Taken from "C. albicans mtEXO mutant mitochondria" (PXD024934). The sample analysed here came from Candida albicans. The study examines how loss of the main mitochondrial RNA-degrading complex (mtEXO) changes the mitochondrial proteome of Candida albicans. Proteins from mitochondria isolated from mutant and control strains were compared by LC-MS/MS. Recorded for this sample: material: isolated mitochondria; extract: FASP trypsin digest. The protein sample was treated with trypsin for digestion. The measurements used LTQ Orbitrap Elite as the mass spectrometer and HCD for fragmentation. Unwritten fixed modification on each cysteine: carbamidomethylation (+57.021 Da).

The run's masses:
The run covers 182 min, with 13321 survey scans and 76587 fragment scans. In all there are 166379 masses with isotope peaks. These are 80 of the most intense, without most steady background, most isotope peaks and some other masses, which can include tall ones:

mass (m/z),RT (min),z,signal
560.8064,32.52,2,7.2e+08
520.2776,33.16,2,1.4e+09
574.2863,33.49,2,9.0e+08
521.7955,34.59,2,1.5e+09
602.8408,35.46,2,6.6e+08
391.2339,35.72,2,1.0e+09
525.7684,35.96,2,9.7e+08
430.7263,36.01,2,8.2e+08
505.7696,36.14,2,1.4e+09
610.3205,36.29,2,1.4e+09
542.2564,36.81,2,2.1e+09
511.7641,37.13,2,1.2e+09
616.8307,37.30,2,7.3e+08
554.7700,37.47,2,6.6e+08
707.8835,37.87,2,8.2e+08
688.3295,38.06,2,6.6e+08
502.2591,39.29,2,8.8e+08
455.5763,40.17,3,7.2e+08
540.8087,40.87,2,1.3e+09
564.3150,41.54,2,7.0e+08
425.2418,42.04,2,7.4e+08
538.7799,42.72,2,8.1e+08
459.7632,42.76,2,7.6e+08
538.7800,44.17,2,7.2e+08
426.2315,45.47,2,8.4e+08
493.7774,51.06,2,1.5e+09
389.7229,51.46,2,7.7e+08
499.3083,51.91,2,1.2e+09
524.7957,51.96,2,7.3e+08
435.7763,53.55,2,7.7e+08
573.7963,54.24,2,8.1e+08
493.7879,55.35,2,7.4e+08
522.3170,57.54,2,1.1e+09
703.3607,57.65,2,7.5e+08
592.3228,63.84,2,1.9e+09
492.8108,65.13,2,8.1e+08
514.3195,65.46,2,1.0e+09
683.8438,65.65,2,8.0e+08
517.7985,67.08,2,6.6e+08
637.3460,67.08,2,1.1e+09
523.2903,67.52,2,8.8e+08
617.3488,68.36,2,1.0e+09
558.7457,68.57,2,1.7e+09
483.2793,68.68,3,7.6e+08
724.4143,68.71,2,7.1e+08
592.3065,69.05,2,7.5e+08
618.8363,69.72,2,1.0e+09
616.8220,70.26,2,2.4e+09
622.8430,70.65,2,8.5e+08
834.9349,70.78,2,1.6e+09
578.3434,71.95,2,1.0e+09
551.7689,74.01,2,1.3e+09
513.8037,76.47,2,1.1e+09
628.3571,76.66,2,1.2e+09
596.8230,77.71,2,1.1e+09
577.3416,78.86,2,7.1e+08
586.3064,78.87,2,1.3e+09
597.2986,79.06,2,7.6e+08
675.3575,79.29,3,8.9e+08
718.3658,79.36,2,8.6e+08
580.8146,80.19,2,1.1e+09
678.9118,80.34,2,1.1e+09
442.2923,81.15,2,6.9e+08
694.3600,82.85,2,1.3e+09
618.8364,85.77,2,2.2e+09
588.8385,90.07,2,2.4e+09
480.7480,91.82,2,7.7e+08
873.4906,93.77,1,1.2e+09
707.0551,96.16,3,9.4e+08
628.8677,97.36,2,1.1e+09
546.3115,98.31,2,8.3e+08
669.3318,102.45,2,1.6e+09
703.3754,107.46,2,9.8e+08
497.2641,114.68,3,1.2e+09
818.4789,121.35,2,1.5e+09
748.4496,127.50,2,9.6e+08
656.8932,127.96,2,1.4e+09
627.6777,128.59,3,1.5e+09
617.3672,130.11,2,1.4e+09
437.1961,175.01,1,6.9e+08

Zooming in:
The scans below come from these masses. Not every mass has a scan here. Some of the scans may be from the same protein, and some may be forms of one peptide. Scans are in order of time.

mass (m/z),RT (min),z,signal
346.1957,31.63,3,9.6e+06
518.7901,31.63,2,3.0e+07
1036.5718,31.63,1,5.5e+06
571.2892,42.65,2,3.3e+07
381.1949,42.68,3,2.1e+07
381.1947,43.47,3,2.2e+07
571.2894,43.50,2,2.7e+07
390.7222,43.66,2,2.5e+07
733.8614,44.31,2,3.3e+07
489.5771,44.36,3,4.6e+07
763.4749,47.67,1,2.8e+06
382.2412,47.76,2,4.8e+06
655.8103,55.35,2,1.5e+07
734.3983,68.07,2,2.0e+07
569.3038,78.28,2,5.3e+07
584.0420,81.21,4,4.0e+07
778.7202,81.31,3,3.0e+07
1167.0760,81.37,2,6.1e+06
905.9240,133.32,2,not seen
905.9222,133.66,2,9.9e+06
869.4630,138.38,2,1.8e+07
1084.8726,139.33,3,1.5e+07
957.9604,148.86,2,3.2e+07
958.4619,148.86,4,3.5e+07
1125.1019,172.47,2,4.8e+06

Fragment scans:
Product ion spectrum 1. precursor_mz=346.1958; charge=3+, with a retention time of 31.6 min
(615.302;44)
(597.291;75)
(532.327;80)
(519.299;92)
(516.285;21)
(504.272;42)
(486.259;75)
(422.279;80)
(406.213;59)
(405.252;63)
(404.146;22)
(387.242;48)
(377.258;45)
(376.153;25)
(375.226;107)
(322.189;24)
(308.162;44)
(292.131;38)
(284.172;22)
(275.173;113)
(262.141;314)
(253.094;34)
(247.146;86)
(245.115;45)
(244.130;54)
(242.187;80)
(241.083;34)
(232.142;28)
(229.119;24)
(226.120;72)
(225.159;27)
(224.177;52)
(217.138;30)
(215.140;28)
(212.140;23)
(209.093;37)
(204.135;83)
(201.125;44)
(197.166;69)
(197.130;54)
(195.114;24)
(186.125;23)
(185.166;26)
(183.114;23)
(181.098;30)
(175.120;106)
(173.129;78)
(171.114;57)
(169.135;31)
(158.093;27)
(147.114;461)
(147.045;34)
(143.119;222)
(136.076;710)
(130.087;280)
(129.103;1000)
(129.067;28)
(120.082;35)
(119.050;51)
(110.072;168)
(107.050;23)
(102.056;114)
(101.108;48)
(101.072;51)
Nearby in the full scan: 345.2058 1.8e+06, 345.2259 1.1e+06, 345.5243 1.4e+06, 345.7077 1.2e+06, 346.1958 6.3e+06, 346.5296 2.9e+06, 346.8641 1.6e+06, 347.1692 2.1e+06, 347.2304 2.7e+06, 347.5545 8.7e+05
Rank 1: KIYQELDK
Conf.: 99%
From: ferric-chelate reductase (NADPH) (CAALFM_C700430WA, A0A1D8PQM2)
Identified fragments: y1 = 147.114 | y2 = 262.141 | y3 = 375.226 | y4 = 504.272 | b2 = 242.187 | b3 = 405.252 | y1-H2O = 129.103 | y1-NH3 = 130.087 | y2-H2O = 244.130 | y2-NH3 = 245.115 | y4-H2O = 486.259 | y5-NH3 = 615.302 | b2-H2O = 224.177 | b2-NH3 = 225.159 | b3-H2O = 387.242 | b4-NH3 = 516.285 | a1 = 101.108 | a3 = 377.258 | internal-LD-CO = 201.125 | internal-LD = 229.119 | internal-YQ = 292.131 | imm(Q) = 101.072 | imm(E) = 102.056 | imm(Y) = 136.076

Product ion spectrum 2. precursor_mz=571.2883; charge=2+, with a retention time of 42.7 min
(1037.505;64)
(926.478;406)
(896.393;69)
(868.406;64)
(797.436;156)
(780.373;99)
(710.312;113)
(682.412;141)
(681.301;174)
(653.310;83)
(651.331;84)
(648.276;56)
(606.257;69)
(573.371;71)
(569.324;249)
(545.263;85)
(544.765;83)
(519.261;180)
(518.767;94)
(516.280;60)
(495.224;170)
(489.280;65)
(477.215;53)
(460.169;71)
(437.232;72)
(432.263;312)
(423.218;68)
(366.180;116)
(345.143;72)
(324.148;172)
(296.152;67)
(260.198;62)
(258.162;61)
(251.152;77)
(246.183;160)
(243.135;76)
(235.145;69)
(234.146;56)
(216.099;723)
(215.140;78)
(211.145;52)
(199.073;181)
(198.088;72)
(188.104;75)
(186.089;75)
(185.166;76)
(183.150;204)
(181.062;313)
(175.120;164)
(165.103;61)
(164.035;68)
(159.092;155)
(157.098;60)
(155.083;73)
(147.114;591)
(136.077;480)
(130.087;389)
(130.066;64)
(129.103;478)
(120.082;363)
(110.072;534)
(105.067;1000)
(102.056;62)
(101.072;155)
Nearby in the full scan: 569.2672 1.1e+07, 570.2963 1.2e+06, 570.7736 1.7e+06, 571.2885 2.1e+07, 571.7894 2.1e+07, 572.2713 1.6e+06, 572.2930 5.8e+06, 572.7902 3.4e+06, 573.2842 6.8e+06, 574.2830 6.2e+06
Rank 1: SQEDIHWVK
Conf.: 99%
From: ferric-chelate reductase (NADPH) (CAALFM_C700430WA, A0A1D8PQM2)
Identified fragments: y1 = 147.114 | y2 = 246.183 | y3 = 432.263 | y4 = 569.324 | y5 = 682.412 | y6 = 797.436 | y7 = 926.478 | b2 = 216.099 | b3 = 345.143 | b4 = 460.169 | b6 = 710.312 | b7 = 896.393 | y1-H2O = 129.103 | y1-NH3 = 130.087 | y8-NH3 = 1037.505 | y8-H2O 2+ = 518.767 | y8-NH3 2+ = 519.261 | b2-H2O = 198.088 | b2-NH3 = 199.073 | a2 = 188.104 | a7 = 868.406 | internal-IH = 251.152 | internal-HW-CO = 296.152 | internal-HW = 324.148 | internal-DIH = 366.180 | internal-HWV = 423.218 | internal-IHW = 437.232 | internal-EDIH = 495.224 | imm(Q) = 101.072 | imm(E) = 102.056 | imm(H) = 110.072 | imm(W) = 159.092

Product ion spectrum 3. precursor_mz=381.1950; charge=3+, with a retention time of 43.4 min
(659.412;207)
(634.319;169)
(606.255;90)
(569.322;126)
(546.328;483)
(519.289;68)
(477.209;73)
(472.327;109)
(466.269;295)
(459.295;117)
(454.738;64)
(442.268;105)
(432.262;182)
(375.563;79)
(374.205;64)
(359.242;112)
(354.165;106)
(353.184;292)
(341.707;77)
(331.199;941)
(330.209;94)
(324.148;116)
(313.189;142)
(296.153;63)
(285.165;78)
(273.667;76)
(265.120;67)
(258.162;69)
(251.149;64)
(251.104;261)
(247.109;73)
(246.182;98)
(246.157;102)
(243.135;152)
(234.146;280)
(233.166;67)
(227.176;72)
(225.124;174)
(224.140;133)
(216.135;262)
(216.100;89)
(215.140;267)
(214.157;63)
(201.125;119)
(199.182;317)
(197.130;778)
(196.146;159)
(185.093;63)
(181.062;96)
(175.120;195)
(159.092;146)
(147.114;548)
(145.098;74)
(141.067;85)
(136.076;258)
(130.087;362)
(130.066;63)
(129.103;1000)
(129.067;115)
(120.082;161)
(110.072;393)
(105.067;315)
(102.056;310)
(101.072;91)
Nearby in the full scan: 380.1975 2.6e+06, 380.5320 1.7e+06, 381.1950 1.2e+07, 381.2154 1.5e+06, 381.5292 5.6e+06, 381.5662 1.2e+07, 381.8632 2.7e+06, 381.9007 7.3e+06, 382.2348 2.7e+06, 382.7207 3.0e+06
The same neutral mass as scan 2, at another charge. Recurring here: that scan's b2, y1, y2, y3 and y4.
Rank 1: SQEDIHWVK
Conf.: 99%
From: ferric-chelate reductase (NADPH) (CAALFM_C700430WA, A0A1D8PQM2)
Identified fragments: y1 = 147.114 | y2 = 246.182 | y3 = 432.262 | y4 = 569.322 | y4 2+ = 285.165 | y5 2+ = 341.707 | b2 = 216.100 | y1-H2O = 129.103 | y1-NH3 = 130.087 | y7-H2O 2+ = 454.738 | imm(Q) = 101.072 | imm(E) = 102.056 | imm(H) = 110.072 | imm(W) = 159.092
Likely interfering peptide: QLELISKPSK, charge 3, m/z 381.57; its peaks: y2 = 234.146 | y3 = 331.199 | y4 = 459.295 | y5 = 546.328 | y6 = 659.412

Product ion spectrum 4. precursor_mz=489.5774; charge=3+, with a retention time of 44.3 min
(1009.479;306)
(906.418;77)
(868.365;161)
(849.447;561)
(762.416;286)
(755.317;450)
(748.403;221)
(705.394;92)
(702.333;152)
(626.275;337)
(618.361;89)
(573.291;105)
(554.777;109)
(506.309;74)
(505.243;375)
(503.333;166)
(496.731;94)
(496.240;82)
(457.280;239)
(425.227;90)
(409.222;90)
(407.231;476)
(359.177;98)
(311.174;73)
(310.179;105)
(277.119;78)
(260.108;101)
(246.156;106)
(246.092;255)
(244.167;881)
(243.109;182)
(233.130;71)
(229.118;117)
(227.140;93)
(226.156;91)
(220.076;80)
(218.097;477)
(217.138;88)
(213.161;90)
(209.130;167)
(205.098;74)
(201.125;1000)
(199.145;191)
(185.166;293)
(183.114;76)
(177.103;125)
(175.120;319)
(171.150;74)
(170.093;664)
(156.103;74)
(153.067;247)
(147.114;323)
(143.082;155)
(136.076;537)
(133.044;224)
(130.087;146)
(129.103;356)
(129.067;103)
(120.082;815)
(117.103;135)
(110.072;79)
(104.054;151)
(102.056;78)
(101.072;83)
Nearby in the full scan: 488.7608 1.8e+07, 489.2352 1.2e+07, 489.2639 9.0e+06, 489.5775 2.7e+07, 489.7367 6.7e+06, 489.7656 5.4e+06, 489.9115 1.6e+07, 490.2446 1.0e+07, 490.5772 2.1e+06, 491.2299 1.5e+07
Rank 1: NMIVCSGSDSLKR
Conf.: 99%
From: ferric-chelate reductase (NADPH) (CAALFM_C700430WA, A0A1D8PQM2)
Identified fragments: y1 = 175.120 | y4 = 503.333 | y5 = 618.361 | y6 = 705.394 | y7 = 762.416 | y8 = 849.447 | y8 2+ = 425.227 | y9 = 1009.479 | y9 2+ = 505.243 | y10 2+ = 554.777 | b2 = 246.092 | b3 = 359.177 | y9-H2O 2+ = 496.240 | y9-NH3 2+ = 496.731 | a2 = 218.097 | imm(M) = 104.054 | imm(C(cam)) = 133.044

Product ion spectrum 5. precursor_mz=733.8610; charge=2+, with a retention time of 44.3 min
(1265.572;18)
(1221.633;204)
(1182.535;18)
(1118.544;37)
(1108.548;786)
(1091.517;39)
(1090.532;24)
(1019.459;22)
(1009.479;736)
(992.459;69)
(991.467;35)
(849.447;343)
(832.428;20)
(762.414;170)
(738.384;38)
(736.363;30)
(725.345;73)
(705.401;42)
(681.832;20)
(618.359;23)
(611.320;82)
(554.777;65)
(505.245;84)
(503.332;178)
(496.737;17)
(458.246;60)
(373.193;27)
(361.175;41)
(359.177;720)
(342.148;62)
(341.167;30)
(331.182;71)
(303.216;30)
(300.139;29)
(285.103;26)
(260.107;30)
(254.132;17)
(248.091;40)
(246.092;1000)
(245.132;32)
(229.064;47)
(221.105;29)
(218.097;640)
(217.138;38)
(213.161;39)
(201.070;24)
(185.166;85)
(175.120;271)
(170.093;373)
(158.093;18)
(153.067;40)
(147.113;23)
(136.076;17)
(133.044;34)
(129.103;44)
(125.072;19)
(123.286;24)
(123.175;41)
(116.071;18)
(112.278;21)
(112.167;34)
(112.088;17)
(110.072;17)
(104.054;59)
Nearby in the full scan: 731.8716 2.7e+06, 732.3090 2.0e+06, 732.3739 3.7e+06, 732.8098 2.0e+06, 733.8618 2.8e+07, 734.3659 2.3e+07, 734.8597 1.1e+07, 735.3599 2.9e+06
Same neutral mass as scan 4, in a different charge state and at about the same time. The peaks in common include scan 4's y1, y4, y5, y7, y8, y9, y9 2+ and y10 2+.
Rank 1: NMIVCSGSDSLKR
Conf.: 99%
From: ferric-chelate reductase (NADPH) (CAALFM_C700430WA, A0A1D8PQM2)
Identified fragments: y1 = 175.120 | y2 = 303.216 | y4 = 503.332 | y5 = 618.359 | y7 = 762.414 | y8 = 849.447 | y9 = 1009.479 | y9 2+ = 505.245 | y10 = 1108.548 | y10 2+ = 554.777 | y11 = 1221.633 | y11 2+ = 611.320 | b2 = 246.092 | b3 = 359.177 | b4 = 458.246 | y1-NH3 = 158.093 | y7-NH3 2+ = 373.193 | y8-NH3 = 832.428 | y9-H2O = 991.467 | y9-NH3 = 992.459 | y10-H2O = 1090.532 | y10-NH3 = 1091.517 | b2-NH3 = 229.064 | b3-H2O = 341.167 | b3-NH3 = 342.148 | a2 = 218.097 | a3 = 331.182 | precursor-NH3 2+ = 725.345 | internal-IV-CO = 185.166 | internal-IV = 213.161 | internal-MI-CO = 217.138 | internal-MI = 245.132 | internal-VC = 260.107 | imm(M) = 104.054 | imm(R-NH3) = 112.088 | imm(C(cam)) = 133.044

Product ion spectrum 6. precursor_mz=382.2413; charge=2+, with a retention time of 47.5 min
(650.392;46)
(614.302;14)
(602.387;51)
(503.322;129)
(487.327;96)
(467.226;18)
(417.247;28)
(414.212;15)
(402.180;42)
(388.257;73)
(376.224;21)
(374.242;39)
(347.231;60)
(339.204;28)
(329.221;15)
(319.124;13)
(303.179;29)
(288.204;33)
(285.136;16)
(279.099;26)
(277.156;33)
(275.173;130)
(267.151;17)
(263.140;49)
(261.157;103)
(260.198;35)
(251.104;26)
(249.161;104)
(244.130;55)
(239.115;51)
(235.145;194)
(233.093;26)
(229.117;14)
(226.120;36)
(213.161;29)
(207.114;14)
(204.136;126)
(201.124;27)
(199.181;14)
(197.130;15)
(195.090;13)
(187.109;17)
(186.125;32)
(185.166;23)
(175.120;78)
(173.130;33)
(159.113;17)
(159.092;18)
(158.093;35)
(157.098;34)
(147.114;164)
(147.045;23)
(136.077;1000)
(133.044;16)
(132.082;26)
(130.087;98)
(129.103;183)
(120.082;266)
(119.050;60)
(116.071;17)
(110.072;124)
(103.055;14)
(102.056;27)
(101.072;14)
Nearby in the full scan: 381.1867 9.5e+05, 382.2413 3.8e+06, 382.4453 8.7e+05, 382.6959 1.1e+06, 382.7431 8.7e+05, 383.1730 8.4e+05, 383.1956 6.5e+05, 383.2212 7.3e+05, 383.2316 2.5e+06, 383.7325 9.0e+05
Rank 1: IYVLAGK
Conf.: 99%
From: ferric-chelate reductase (NADPH) (CAALFM_C700430WA, A0A1D8PQM2)
Identified fragments: y1 = 147.114 | y2 = 204.136 | y3 = 275.173 | y4 = 388.257 | y5 = 487.327 | y6 = 650.392 | b2 = 277.156 | b3 = 376.224 | y1-H2O = 129.103 | y1-NH3 = 130.087 | y2-H2O = 186.125 | y2-NH3 = 187.109 | a2 = 249.161 | internal-VL-CO = 185.166 | internal-VL = 213.161 | internal-YV-CO = 235.145 | internal-YV = 263.140 | imm(Y) = 136.077

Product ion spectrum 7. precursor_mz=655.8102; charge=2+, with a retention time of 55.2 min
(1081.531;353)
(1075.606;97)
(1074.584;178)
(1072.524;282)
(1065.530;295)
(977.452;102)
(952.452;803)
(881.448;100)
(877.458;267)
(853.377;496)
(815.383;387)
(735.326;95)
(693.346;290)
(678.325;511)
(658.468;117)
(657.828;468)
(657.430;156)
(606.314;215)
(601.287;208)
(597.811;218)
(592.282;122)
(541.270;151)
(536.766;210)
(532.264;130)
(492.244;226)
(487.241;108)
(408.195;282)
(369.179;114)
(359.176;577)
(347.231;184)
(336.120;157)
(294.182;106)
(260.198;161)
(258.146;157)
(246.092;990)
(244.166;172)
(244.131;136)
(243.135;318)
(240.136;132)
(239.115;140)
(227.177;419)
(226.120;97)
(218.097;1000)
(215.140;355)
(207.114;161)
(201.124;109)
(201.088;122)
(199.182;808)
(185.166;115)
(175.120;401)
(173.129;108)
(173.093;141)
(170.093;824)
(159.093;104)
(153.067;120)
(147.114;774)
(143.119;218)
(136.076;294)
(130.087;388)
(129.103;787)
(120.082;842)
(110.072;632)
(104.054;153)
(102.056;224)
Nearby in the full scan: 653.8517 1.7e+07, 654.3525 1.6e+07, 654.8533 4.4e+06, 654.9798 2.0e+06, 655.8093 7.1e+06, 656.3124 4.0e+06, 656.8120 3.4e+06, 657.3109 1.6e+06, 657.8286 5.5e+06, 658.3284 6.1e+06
Against scan 5, the neutral mass is about 156.10 Da lighter. The peaks in common include that scan's b2 and b3. Moved by the same mass: that scan's y2 to 147.114 (y1 here), y4 to 347.231 (y3 here), y7 to 606.314 (y6 here), y8 to 693.346 (y7 here), y9 to 853.377 (y8 here).
Rank 1: NMIVCSGSDSLK
Conf.: 99%
From: ferric-chelate reductase (NADPH) (CAALFM_C700430WA, A0A1D8PQM2)
Identified fragments: y1 = 147.114 | y2 = 260.198 | y3 = 347.231 | y6 = 606.314 | y7 = 693.346 | y8 = 853.377 | y9 = 952.452 | y10 = 1065.530 | b2 = 246.092 | b3 = 359.176 | y1-H2O = 129.103 | y1-NH3 = 130.087 | y5-NH3 = 532.264 | a2 = 218.097 | imm(M) = 104.054

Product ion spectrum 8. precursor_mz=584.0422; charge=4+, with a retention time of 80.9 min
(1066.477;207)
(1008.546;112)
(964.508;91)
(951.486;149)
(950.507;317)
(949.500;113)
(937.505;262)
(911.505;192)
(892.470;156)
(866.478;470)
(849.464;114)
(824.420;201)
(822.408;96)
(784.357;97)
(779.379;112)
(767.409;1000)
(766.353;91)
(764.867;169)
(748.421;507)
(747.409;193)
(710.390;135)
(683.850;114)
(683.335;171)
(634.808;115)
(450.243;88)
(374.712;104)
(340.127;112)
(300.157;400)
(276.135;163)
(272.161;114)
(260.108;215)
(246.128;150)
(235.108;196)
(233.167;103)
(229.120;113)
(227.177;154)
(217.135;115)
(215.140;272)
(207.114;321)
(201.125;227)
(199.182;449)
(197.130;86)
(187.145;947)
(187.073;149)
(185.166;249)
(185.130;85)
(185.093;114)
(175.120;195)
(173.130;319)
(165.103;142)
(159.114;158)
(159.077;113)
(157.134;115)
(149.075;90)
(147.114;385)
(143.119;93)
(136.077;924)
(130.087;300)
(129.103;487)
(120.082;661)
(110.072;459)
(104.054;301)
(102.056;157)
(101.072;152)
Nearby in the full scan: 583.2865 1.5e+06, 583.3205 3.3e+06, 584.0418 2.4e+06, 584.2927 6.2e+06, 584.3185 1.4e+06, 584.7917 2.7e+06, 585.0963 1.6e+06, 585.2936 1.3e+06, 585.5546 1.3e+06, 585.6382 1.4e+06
Rank 1: ILDSHPFSIASVDEEDKTAMK
Conf.: 90%
From: ferric-chelate reductase (NADPH) (CAALFM_C700430WA, A0A1D8PQM2)
Identified fragments: y1 = 147.114 | y4 = 450.243 | y7 = 822.408 | y9 = 1066.477 | b2 = 227.177 | y1-H2O = 129.103 | y1-NH3 = 130.087 | a2 = 199.182 | internal-SIA = 272.161 | internal-DSH = 340.127 | imm(E) = 102.056 | imm(M) = 104.054 | imm(H) = 110.072 | imm(F) = 120.082

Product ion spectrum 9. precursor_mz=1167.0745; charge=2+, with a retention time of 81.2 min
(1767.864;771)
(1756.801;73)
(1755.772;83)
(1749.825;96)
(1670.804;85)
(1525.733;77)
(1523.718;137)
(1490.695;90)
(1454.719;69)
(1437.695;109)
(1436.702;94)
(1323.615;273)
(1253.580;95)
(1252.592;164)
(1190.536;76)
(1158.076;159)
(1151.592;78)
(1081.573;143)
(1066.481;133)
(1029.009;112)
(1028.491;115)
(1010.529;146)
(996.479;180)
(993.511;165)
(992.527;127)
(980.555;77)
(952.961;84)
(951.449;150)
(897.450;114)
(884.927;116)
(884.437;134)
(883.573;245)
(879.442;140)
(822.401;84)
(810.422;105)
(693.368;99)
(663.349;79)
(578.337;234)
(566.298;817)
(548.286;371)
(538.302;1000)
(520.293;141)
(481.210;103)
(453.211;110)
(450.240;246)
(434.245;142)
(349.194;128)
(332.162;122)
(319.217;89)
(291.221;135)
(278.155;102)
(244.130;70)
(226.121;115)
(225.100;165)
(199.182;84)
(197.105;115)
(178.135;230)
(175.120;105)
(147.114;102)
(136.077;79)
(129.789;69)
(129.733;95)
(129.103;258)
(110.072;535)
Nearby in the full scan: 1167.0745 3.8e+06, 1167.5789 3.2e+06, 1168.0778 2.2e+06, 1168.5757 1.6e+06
The same neutral mass as scan 8, in a different charge state and at about the same time. Recurring here: that scan's y1, y4, y7 and y9.
Rank 1: ILDSHPFSIASVDEEDKTAMK
Conf.: 99%
From: ferric-chelate reductase (NADPH) (CAALFM_C700430WA, A0A1D8PQM2)
Identified fragments: y1 = 147.114 | y2 = 278.155 | y3 = 349.194 | y4 = 450.240 | y5 = 578.337 | y6 = 693.368 | y7 = 822.401 | y8 = 951.449 | y9 = 1066.481 | y11 = 1252.592 | y12 = 1323.615 | y13 = 1436.702 | y14 = 1523.718 | y15 = 1670.804 | y16 = 1767.864 | y16 2+ = 884.437 | y17 2+ = 952.961 | y18 2+ = 996.479 | b5 = 566.298 | b6 = 663.349 | b7 = 810.422 | b8 = 897.450 | b9 = 1010.529 | b10 = 1081.573 | b19 2+ = 1028.491 | y1-H2O = 129.103 | y3-NH3 = 332.162 | y16-H2O = 1749.825 | b5-H2O = 548.286 | b8-H2O = 879.442 | b9-H2O = 992.527 | a2 = 199.182 | a5 = 538.302 | precursor-H2O 2+ = 1158.076 | internal-SH-CO = 197.105 | internal-SH = 225.100 | internal-DK = 244.130 | internal-LDSH = 453.211 | imm(H) = 110.072 | y13 13C = 1437.695

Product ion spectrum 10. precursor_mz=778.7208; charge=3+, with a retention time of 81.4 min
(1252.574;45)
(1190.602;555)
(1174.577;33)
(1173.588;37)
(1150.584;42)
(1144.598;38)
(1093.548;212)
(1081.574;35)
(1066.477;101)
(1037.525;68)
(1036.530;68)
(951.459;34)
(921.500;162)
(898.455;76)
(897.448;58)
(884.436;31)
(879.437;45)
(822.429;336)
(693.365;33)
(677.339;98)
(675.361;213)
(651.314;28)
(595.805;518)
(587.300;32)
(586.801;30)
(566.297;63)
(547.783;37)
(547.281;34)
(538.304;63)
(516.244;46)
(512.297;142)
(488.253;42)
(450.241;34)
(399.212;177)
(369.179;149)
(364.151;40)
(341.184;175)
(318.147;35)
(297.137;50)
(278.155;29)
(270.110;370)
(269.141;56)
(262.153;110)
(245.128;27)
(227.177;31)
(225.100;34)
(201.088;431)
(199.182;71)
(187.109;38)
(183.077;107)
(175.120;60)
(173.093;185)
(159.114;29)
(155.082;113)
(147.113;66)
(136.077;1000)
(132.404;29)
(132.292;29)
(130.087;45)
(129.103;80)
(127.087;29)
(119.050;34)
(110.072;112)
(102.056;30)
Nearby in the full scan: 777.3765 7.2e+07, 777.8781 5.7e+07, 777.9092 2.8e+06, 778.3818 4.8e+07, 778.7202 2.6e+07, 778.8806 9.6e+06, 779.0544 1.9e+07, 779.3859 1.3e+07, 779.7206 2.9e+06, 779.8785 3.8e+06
Rank 1: ILDSHPFSIASVDEEDKTAMK picked at isotope +1
Conf.: 99%
From: ferric-chelate reductase (NADPH) (CAALFM_C700430WA, A0A1D8PQM2)
Identified fragments: y1 = 147.113 | y2 = 278.155 | y4 = 450.241 | y6 = 693.365 | y8 = 951.459 | y9 = 1066.477 | y11 = 1252.574 | y16 2+ = 884.436 | b2 = 227.177 | b5 = 566.297 | b8 = 897.448 | b10 = 1081.574 | y1-H2O = 129.103 | y1-NH3 = 130.087 | y6-H2O = 675.361 | b8-H2O = 879.437 | b11-H2O = 1150.584 | a2 = 199.182 | a5 = 538.304 | imm(E) = 102.056 | imm(H) = 110.072 | b8 13C = 898.455

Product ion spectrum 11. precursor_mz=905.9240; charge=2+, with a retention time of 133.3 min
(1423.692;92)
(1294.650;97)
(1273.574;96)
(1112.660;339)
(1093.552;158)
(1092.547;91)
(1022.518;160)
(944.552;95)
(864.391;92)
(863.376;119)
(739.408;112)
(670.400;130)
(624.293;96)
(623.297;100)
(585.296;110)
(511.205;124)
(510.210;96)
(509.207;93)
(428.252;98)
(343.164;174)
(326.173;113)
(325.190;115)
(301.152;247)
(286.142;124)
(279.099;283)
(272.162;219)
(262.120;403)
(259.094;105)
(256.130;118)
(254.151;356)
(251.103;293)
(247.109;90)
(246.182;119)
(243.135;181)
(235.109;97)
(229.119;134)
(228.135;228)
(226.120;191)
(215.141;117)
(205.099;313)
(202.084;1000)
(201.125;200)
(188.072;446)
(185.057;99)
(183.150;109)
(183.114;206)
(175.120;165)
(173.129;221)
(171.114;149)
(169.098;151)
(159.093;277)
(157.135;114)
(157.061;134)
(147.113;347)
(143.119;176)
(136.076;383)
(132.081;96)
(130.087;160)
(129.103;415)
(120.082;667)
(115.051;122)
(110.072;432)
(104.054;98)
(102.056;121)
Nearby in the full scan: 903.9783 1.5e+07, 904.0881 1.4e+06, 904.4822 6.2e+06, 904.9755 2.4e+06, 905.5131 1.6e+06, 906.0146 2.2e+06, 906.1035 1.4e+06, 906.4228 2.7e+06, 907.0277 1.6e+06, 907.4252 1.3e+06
Rank 1: SNVEEIYLHTESFGW
Conf.: 90%
From: ferric-chelate reductase (NADPH) (CAALFM_C700430WA, A0A1D8PQM2)
Identified fragments: y1 = 205.099 | y2 = 262.120 | y7 = 863.376 | b2 = 202.084 | b3 = 301.152 | b2-NH3 = 185.057 | internal-NVE = 343.164 | imm(E) = 102.056 | imm(H) = 110.072 | imm(F) = 120.082 | imm(Y) = 136.076 | imm(W) = 159.093

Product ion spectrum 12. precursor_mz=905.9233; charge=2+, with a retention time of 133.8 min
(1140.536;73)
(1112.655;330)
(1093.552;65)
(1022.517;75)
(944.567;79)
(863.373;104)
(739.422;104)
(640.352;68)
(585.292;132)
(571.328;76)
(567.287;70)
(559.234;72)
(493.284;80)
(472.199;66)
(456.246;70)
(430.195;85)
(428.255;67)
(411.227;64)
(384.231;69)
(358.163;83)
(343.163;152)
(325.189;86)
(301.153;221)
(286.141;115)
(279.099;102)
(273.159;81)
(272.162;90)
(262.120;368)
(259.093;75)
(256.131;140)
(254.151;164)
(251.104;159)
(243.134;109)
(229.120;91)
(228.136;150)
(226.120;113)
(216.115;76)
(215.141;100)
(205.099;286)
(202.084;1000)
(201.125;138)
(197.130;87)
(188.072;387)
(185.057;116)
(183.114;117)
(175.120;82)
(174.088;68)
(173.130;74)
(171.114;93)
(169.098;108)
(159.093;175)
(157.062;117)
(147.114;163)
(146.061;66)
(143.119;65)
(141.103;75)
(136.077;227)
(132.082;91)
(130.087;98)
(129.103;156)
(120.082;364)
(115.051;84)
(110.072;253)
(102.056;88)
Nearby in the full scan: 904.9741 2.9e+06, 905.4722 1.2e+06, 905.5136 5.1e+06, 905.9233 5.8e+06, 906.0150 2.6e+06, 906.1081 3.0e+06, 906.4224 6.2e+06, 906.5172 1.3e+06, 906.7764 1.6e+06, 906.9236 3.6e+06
Same precursor as scan 11. Recurring here: scan 11's b2, b3, y1, y2 and y7.
Rank 1: SNVEEIYLHTESFGW
Conf.: 99%
From: ferric-chelate reductase (NADPH) (CAALFM_C700430WA, A0A1D8PQM2)
Identified fragments: y1 = 205.099 | y2 = 262.120 | y7 = 863.373 | b2 = 202.084 | b3 = 301.153 | b4 = 430.195 | b5 = 559.234 | b2-NH3 = 185.057 | a2 = 174.088 | a3 = 273.159 | internal-NVE = 343.163 | internal-VEE = 358.163 | imm(E) = 102.056 | imm(H) = 110.072 | imm(F) = 120.082 | imm(Y) = 136.077 | imm(W) = 159.093

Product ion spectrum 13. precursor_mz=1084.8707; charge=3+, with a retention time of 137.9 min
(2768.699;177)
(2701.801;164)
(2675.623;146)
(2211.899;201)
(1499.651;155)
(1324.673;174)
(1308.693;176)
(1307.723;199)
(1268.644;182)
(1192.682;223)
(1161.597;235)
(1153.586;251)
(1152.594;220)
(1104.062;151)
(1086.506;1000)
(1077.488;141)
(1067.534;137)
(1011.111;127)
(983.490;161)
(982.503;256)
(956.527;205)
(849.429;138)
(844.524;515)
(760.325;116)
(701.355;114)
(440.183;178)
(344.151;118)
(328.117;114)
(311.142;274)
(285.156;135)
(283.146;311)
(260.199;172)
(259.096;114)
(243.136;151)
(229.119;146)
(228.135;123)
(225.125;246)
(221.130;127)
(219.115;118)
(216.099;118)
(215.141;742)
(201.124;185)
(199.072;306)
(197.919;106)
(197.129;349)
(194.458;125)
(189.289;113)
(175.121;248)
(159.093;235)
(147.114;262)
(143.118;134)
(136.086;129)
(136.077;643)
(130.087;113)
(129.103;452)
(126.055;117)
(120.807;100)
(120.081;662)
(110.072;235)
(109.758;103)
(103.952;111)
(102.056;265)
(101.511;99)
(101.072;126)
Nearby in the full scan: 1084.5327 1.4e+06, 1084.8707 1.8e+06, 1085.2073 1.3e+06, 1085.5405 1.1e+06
Rank 1: EIESEETN[Deamidated]LNEEDWLIDYGKPSVTSILK
Conf.: 50%
Other contenders: EIESEETNLNEEDWLIDYGKPSVTSILK picked at isotope +1 (35%); EIESEETNLN[Deamidated]EEDWLIDYGKPSVTSILK (5%)
A deamidated peptide is hard to tell from a heavier isotope of the unmodified one.
From: ferric-chelate reductase (NADPH) (CAALFM_C700430WA, A0A1D8PQM2)
Identified fragments (best match): y1 = 147.114 | y2 = 260.199 | y8 = 844.524 | y11 = 1192.682 | y12 = 1307.723 | y17 2+ = 982.503 | y19 2+ = 1104.062 | y22 2+ = 1268.644 | b2 = 243.136 | y1-H2O = 129.103 | y1-NH3 = 130.087 | y23-NH3 2+ = 1324.673 | b2-H2O = 225.125 | a1 = 102.056 | a2 = 215.141 | imm(Y) = 136.077 | imm(W) = 159.093

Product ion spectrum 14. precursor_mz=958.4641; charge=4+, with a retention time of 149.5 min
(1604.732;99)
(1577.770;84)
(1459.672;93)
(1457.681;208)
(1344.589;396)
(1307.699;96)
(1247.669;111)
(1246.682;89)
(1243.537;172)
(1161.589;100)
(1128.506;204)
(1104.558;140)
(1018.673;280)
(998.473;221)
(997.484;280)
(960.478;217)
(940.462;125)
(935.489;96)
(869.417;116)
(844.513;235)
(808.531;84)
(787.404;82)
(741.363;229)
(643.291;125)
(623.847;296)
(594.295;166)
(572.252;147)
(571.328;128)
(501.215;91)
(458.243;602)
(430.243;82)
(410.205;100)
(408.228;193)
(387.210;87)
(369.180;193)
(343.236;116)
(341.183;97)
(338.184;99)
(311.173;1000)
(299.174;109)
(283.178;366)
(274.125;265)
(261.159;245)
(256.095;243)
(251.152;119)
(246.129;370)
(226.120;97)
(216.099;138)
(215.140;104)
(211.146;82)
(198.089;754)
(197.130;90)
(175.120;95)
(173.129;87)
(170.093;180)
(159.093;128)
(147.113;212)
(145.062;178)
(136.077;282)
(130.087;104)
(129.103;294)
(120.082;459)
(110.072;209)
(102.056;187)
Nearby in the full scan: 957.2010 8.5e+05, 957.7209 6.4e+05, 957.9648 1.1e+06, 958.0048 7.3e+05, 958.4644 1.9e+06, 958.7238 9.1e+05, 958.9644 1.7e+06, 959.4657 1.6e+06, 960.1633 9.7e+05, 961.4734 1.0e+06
Rank 1: GDFEKEIESEETNLN[Deamidated]EEDWLIDYGKPSVTSILK picked at isotope +2
Conf.: 35%
From: ferric-chelate reductase (NADPH) (CAALFM_C700430WA, A0A1D8PQM2), if the peptide is right
Identified fragments: y1 = 147.113 | y8 = 844.513 | y12 = 1307.699 | y19 2+ = 1104.558 | b7 2+ = 410.205 | y1-H2O = 129.103 | y1-NH3 = 130.087 | a2 = 145.062 | imm(E) = 102.056 | imm(F) = 120.082 | imm(Y) = 136.077 | imm(W) = 159.093

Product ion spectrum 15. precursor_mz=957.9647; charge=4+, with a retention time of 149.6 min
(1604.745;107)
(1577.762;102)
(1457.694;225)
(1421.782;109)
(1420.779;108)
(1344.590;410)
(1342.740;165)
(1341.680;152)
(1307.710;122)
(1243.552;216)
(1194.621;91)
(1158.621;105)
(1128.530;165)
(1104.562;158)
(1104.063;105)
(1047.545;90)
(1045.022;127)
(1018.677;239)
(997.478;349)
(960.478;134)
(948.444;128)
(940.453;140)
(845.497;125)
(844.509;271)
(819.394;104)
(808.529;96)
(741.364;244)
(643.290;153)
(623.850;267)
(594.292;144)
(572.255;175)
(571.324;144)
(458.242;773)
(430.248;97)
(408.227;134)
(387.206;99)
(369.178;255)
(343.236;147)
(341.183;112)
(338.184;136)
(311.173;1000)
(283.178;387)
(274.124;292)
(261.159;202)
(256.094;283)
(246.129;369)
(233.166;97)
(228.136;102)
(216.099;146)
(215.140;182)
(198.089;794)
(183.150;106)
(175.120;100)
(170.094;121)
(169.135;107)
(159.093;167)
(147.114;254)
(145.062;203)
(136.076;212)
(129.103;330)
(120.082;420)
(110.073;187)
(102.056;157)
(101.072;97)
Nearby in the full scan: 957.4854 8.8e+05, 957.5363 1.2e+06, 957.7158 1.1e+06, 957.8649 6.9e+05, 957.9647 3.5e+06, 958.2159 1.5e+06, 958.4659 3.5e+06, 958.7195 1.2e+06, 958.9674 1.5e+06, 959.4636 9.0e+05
Rank 1: GDFEKEIESEETN[Deamidated]LNEEDWLIDYGKPSVTSILK
Conf.: 40%
Other contenders: GDFEKEIESEETNLN[Deamidated]EEDWLIDYGKPSVTSILK (15%); GDFEKEIESEETNLNEEDWLIDYGKPSVTSILK picked at isotope +1 (5%)
A deamidated peptide is hard to tell from a heavier isotope of the unmodified one.
From: ferric-chelate reductase (NADPH) (CAALFM_C700430WA, A0A1D8PQM2), if the peptide is right
Identified fragments (best match): y1 = 147.114 | y8 = 844.509 | y12 = 1307.710 | y13 = 1420.779 | y19 2+ = 1104.063 | b7 = 819.394 | b8 = 948.444 | y1-H2O = 129.103 | a2 = 145.062 | imm(E) = 102.056 | imm(F) = 120.082 | imm(Y) = 136.076 | imm(W) = 159.093 | y19 2+ 13C = 1104.562 | y13 13C = 1421.782

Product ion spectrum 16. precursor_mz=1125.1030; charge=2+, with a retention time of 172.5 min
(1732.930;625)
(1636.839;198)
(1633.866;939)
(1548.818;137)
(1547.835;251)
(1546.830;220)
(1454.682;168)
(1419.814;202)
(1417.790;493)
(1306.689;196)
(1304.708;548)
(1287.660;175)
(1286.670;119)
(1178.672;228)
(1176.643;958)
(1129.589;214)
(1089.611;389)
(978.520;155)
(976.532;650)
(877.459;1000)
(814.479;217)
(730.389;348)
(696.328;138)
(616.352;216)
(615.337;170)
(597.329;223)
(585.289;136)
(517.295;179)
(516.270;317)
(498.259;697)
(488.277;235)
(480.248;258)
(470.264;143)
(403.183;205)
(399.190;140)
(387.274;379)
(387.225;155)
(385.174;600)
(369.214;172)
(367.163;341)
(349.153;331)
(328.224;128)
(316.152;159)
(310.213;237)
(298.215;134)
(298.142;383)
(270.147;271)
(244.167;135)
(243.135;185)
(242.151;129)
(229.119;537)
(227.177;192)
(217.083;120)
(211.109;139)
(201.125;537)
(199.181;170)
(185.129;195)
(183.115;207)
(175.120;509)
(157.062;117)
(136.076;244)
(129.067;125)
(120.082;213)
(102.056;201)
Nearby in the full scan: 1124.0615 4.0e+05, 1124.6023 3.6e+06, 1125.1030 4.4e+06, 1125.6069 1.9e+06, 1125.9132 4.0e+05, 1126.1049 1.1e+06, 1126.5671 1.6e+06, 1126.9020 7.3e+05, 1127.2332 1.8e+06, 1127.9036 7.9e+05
Rank 1: EVSSIVSELQSLVFNNDLVR picked at isotope +1
Conf.: 99%
From: ferric-chelate reductase (NADPH) (CAALFM_C700430WA, A0A1D8PQM2)
Identified fragments: y1 = 175.120 | y3 = 387.274 | y6 = 730.389 | y7 = 877.459 | y8 = 976.532 | y9 = 1089.611 | y10 = 1176.643 | y11 = 1304.708 | y12 = 1417.790 | y13 = 1546.830 | y14 = 1633.866 | y15 = 1732.930 | b2 = 229.119 | b3 = 316.152 | b4 = 403.183 | b5 = 516.270 | b6 = 615.337 | b2-H2O = 211.109 | b3-H2O = 298.142 | b4-H2O = 385.174 | b5-H2O = 498.259 | b6-H2O = 597.329 | a1 = 102.056 | a2 = 201.125 | a5 = 488.277 | internal-SE = 217.083 | internal-LQ = 242.151 | internal-EL = 243.135 | internal-VSSI = 387.225 | imm(F) = 120.082 | y13 13C = 1547.835

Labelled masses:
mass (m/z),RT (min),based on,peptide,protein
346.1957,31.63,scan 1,KIYQELDK,ferric-chelate reductase (NADPH) (A0A1D8PQM2)
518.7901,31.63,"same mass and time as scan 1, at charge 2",KIYQELDK,ferric-chelate reductase (NADPH) (A0A1D8PQM2)
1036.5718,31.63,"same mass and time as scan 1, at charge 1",KIYQELDK,ferric-chelate reductase (NADPH) (A0A1D8PQM2)
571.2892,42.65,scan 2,SQEDIHWVK,ferric-chelate reductase (NADPH) (A0A1D8PQM2)
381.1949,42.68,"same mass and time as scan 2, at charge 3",SQEDIHWVK,ferric-chelate reductase (NADPH) (A0A1D8PQM2)
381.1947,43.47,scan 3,SQEDIHWVK,ferric-chelate reductase (NADPH) (A0A1D8PQM2)
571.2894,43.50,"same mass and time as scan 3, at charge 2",SQEDIHWVK,ferric-chelate reductase (NADPH) (A0A1D8PQM2)
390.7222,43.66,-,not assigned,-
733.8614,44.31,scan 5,NMIVCSGSDSLKR,ferric-chelate reductase (NADPH) (A0A1D8PQM2)
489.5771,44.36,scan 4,NMIVCSGSDSLKR,ferric-chelate reductase (NADPH) (A0A1D8PQM2)
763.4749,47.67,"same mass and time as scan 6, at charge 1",IYVLAGK,ferric-chelate reductase (NADPH) (A0A1D8PQM2)
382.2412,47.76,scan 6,IYVLAGK,ferric-chelate reductase (NADPH) (A0A1D8PQM2)
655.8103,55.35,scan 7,NMIVCSGSDSLK,ferric-chelate reductase (NADPH) (A0A1D8PQM2)
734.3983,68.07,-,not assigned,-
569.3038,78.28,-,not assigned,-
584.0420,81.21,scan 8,ILDSHPFSIASVDEEDKTAMK,ferric-chelate reductase (NADPH) (A0A1D8PQM2)
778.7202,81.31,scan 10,ILDSHPFSIASVDEEDKTAMK picked at isotope +1,ferric-chelate reductase (NADPH) (A0A1D8PQM2)
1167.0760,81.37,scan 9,ILDSHPFSIASVDEEDKTAMK,ferric-chelate reductase (NADPH) (A0A1D8PQM2)
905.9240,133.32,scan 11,SNVEEIYLHTESFGW,ferric-chelate reductase (NADPH) (A0A1D8PQM2)
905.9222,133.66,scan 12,SNVEEIYLHTESFGW,ferric-chelate reductase (NADPH) (A0A1D8PQM2)
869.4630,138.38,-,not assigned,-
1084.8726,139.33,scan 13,EIESEETN[Deamidated]LNEEDWLIDYGKPSVTSILK (uncertain),ferric-chelate reductase (NADPH) (A0A1D8PQM2)
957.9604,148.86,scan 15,GDFEKEIESEETN[Deamidated]LNEEDWLIDYGKPSVTSILK (only a guess),"ferric-chelate reductase (NADPH) (A0A1D8PQM2), if the peptide is right"
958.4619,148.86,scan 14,GDFEKEIESEETNLN[Deamidated]EEDWLIDYGKPSVTSILK picked at isotope +2 (only a guess),"ferric-chelate reductase (NADPH) (A0A1D8PQM2), if the peptide is right"
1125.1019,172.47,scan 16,EVSSIVSELQSLVFNNDLVR picked at isotope +1,ferric-chelate reductase (NADPH) (A0A1D8PQM2)

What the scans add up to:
- Scans 1, 2, 3, 4, 5, 6, 7, 8, 9, 10, 11, 12, 13 and 16: 9 peptides of ferric-chelate reductase (NADPH) (CAALFM_C700430WA, A0A1D8PQM2). These scans cover residues 161-167, 356-376, 388-395, 459-467, 502-529 and 539-586 of its 586 residues. Scans 14 and 15 may belong here too.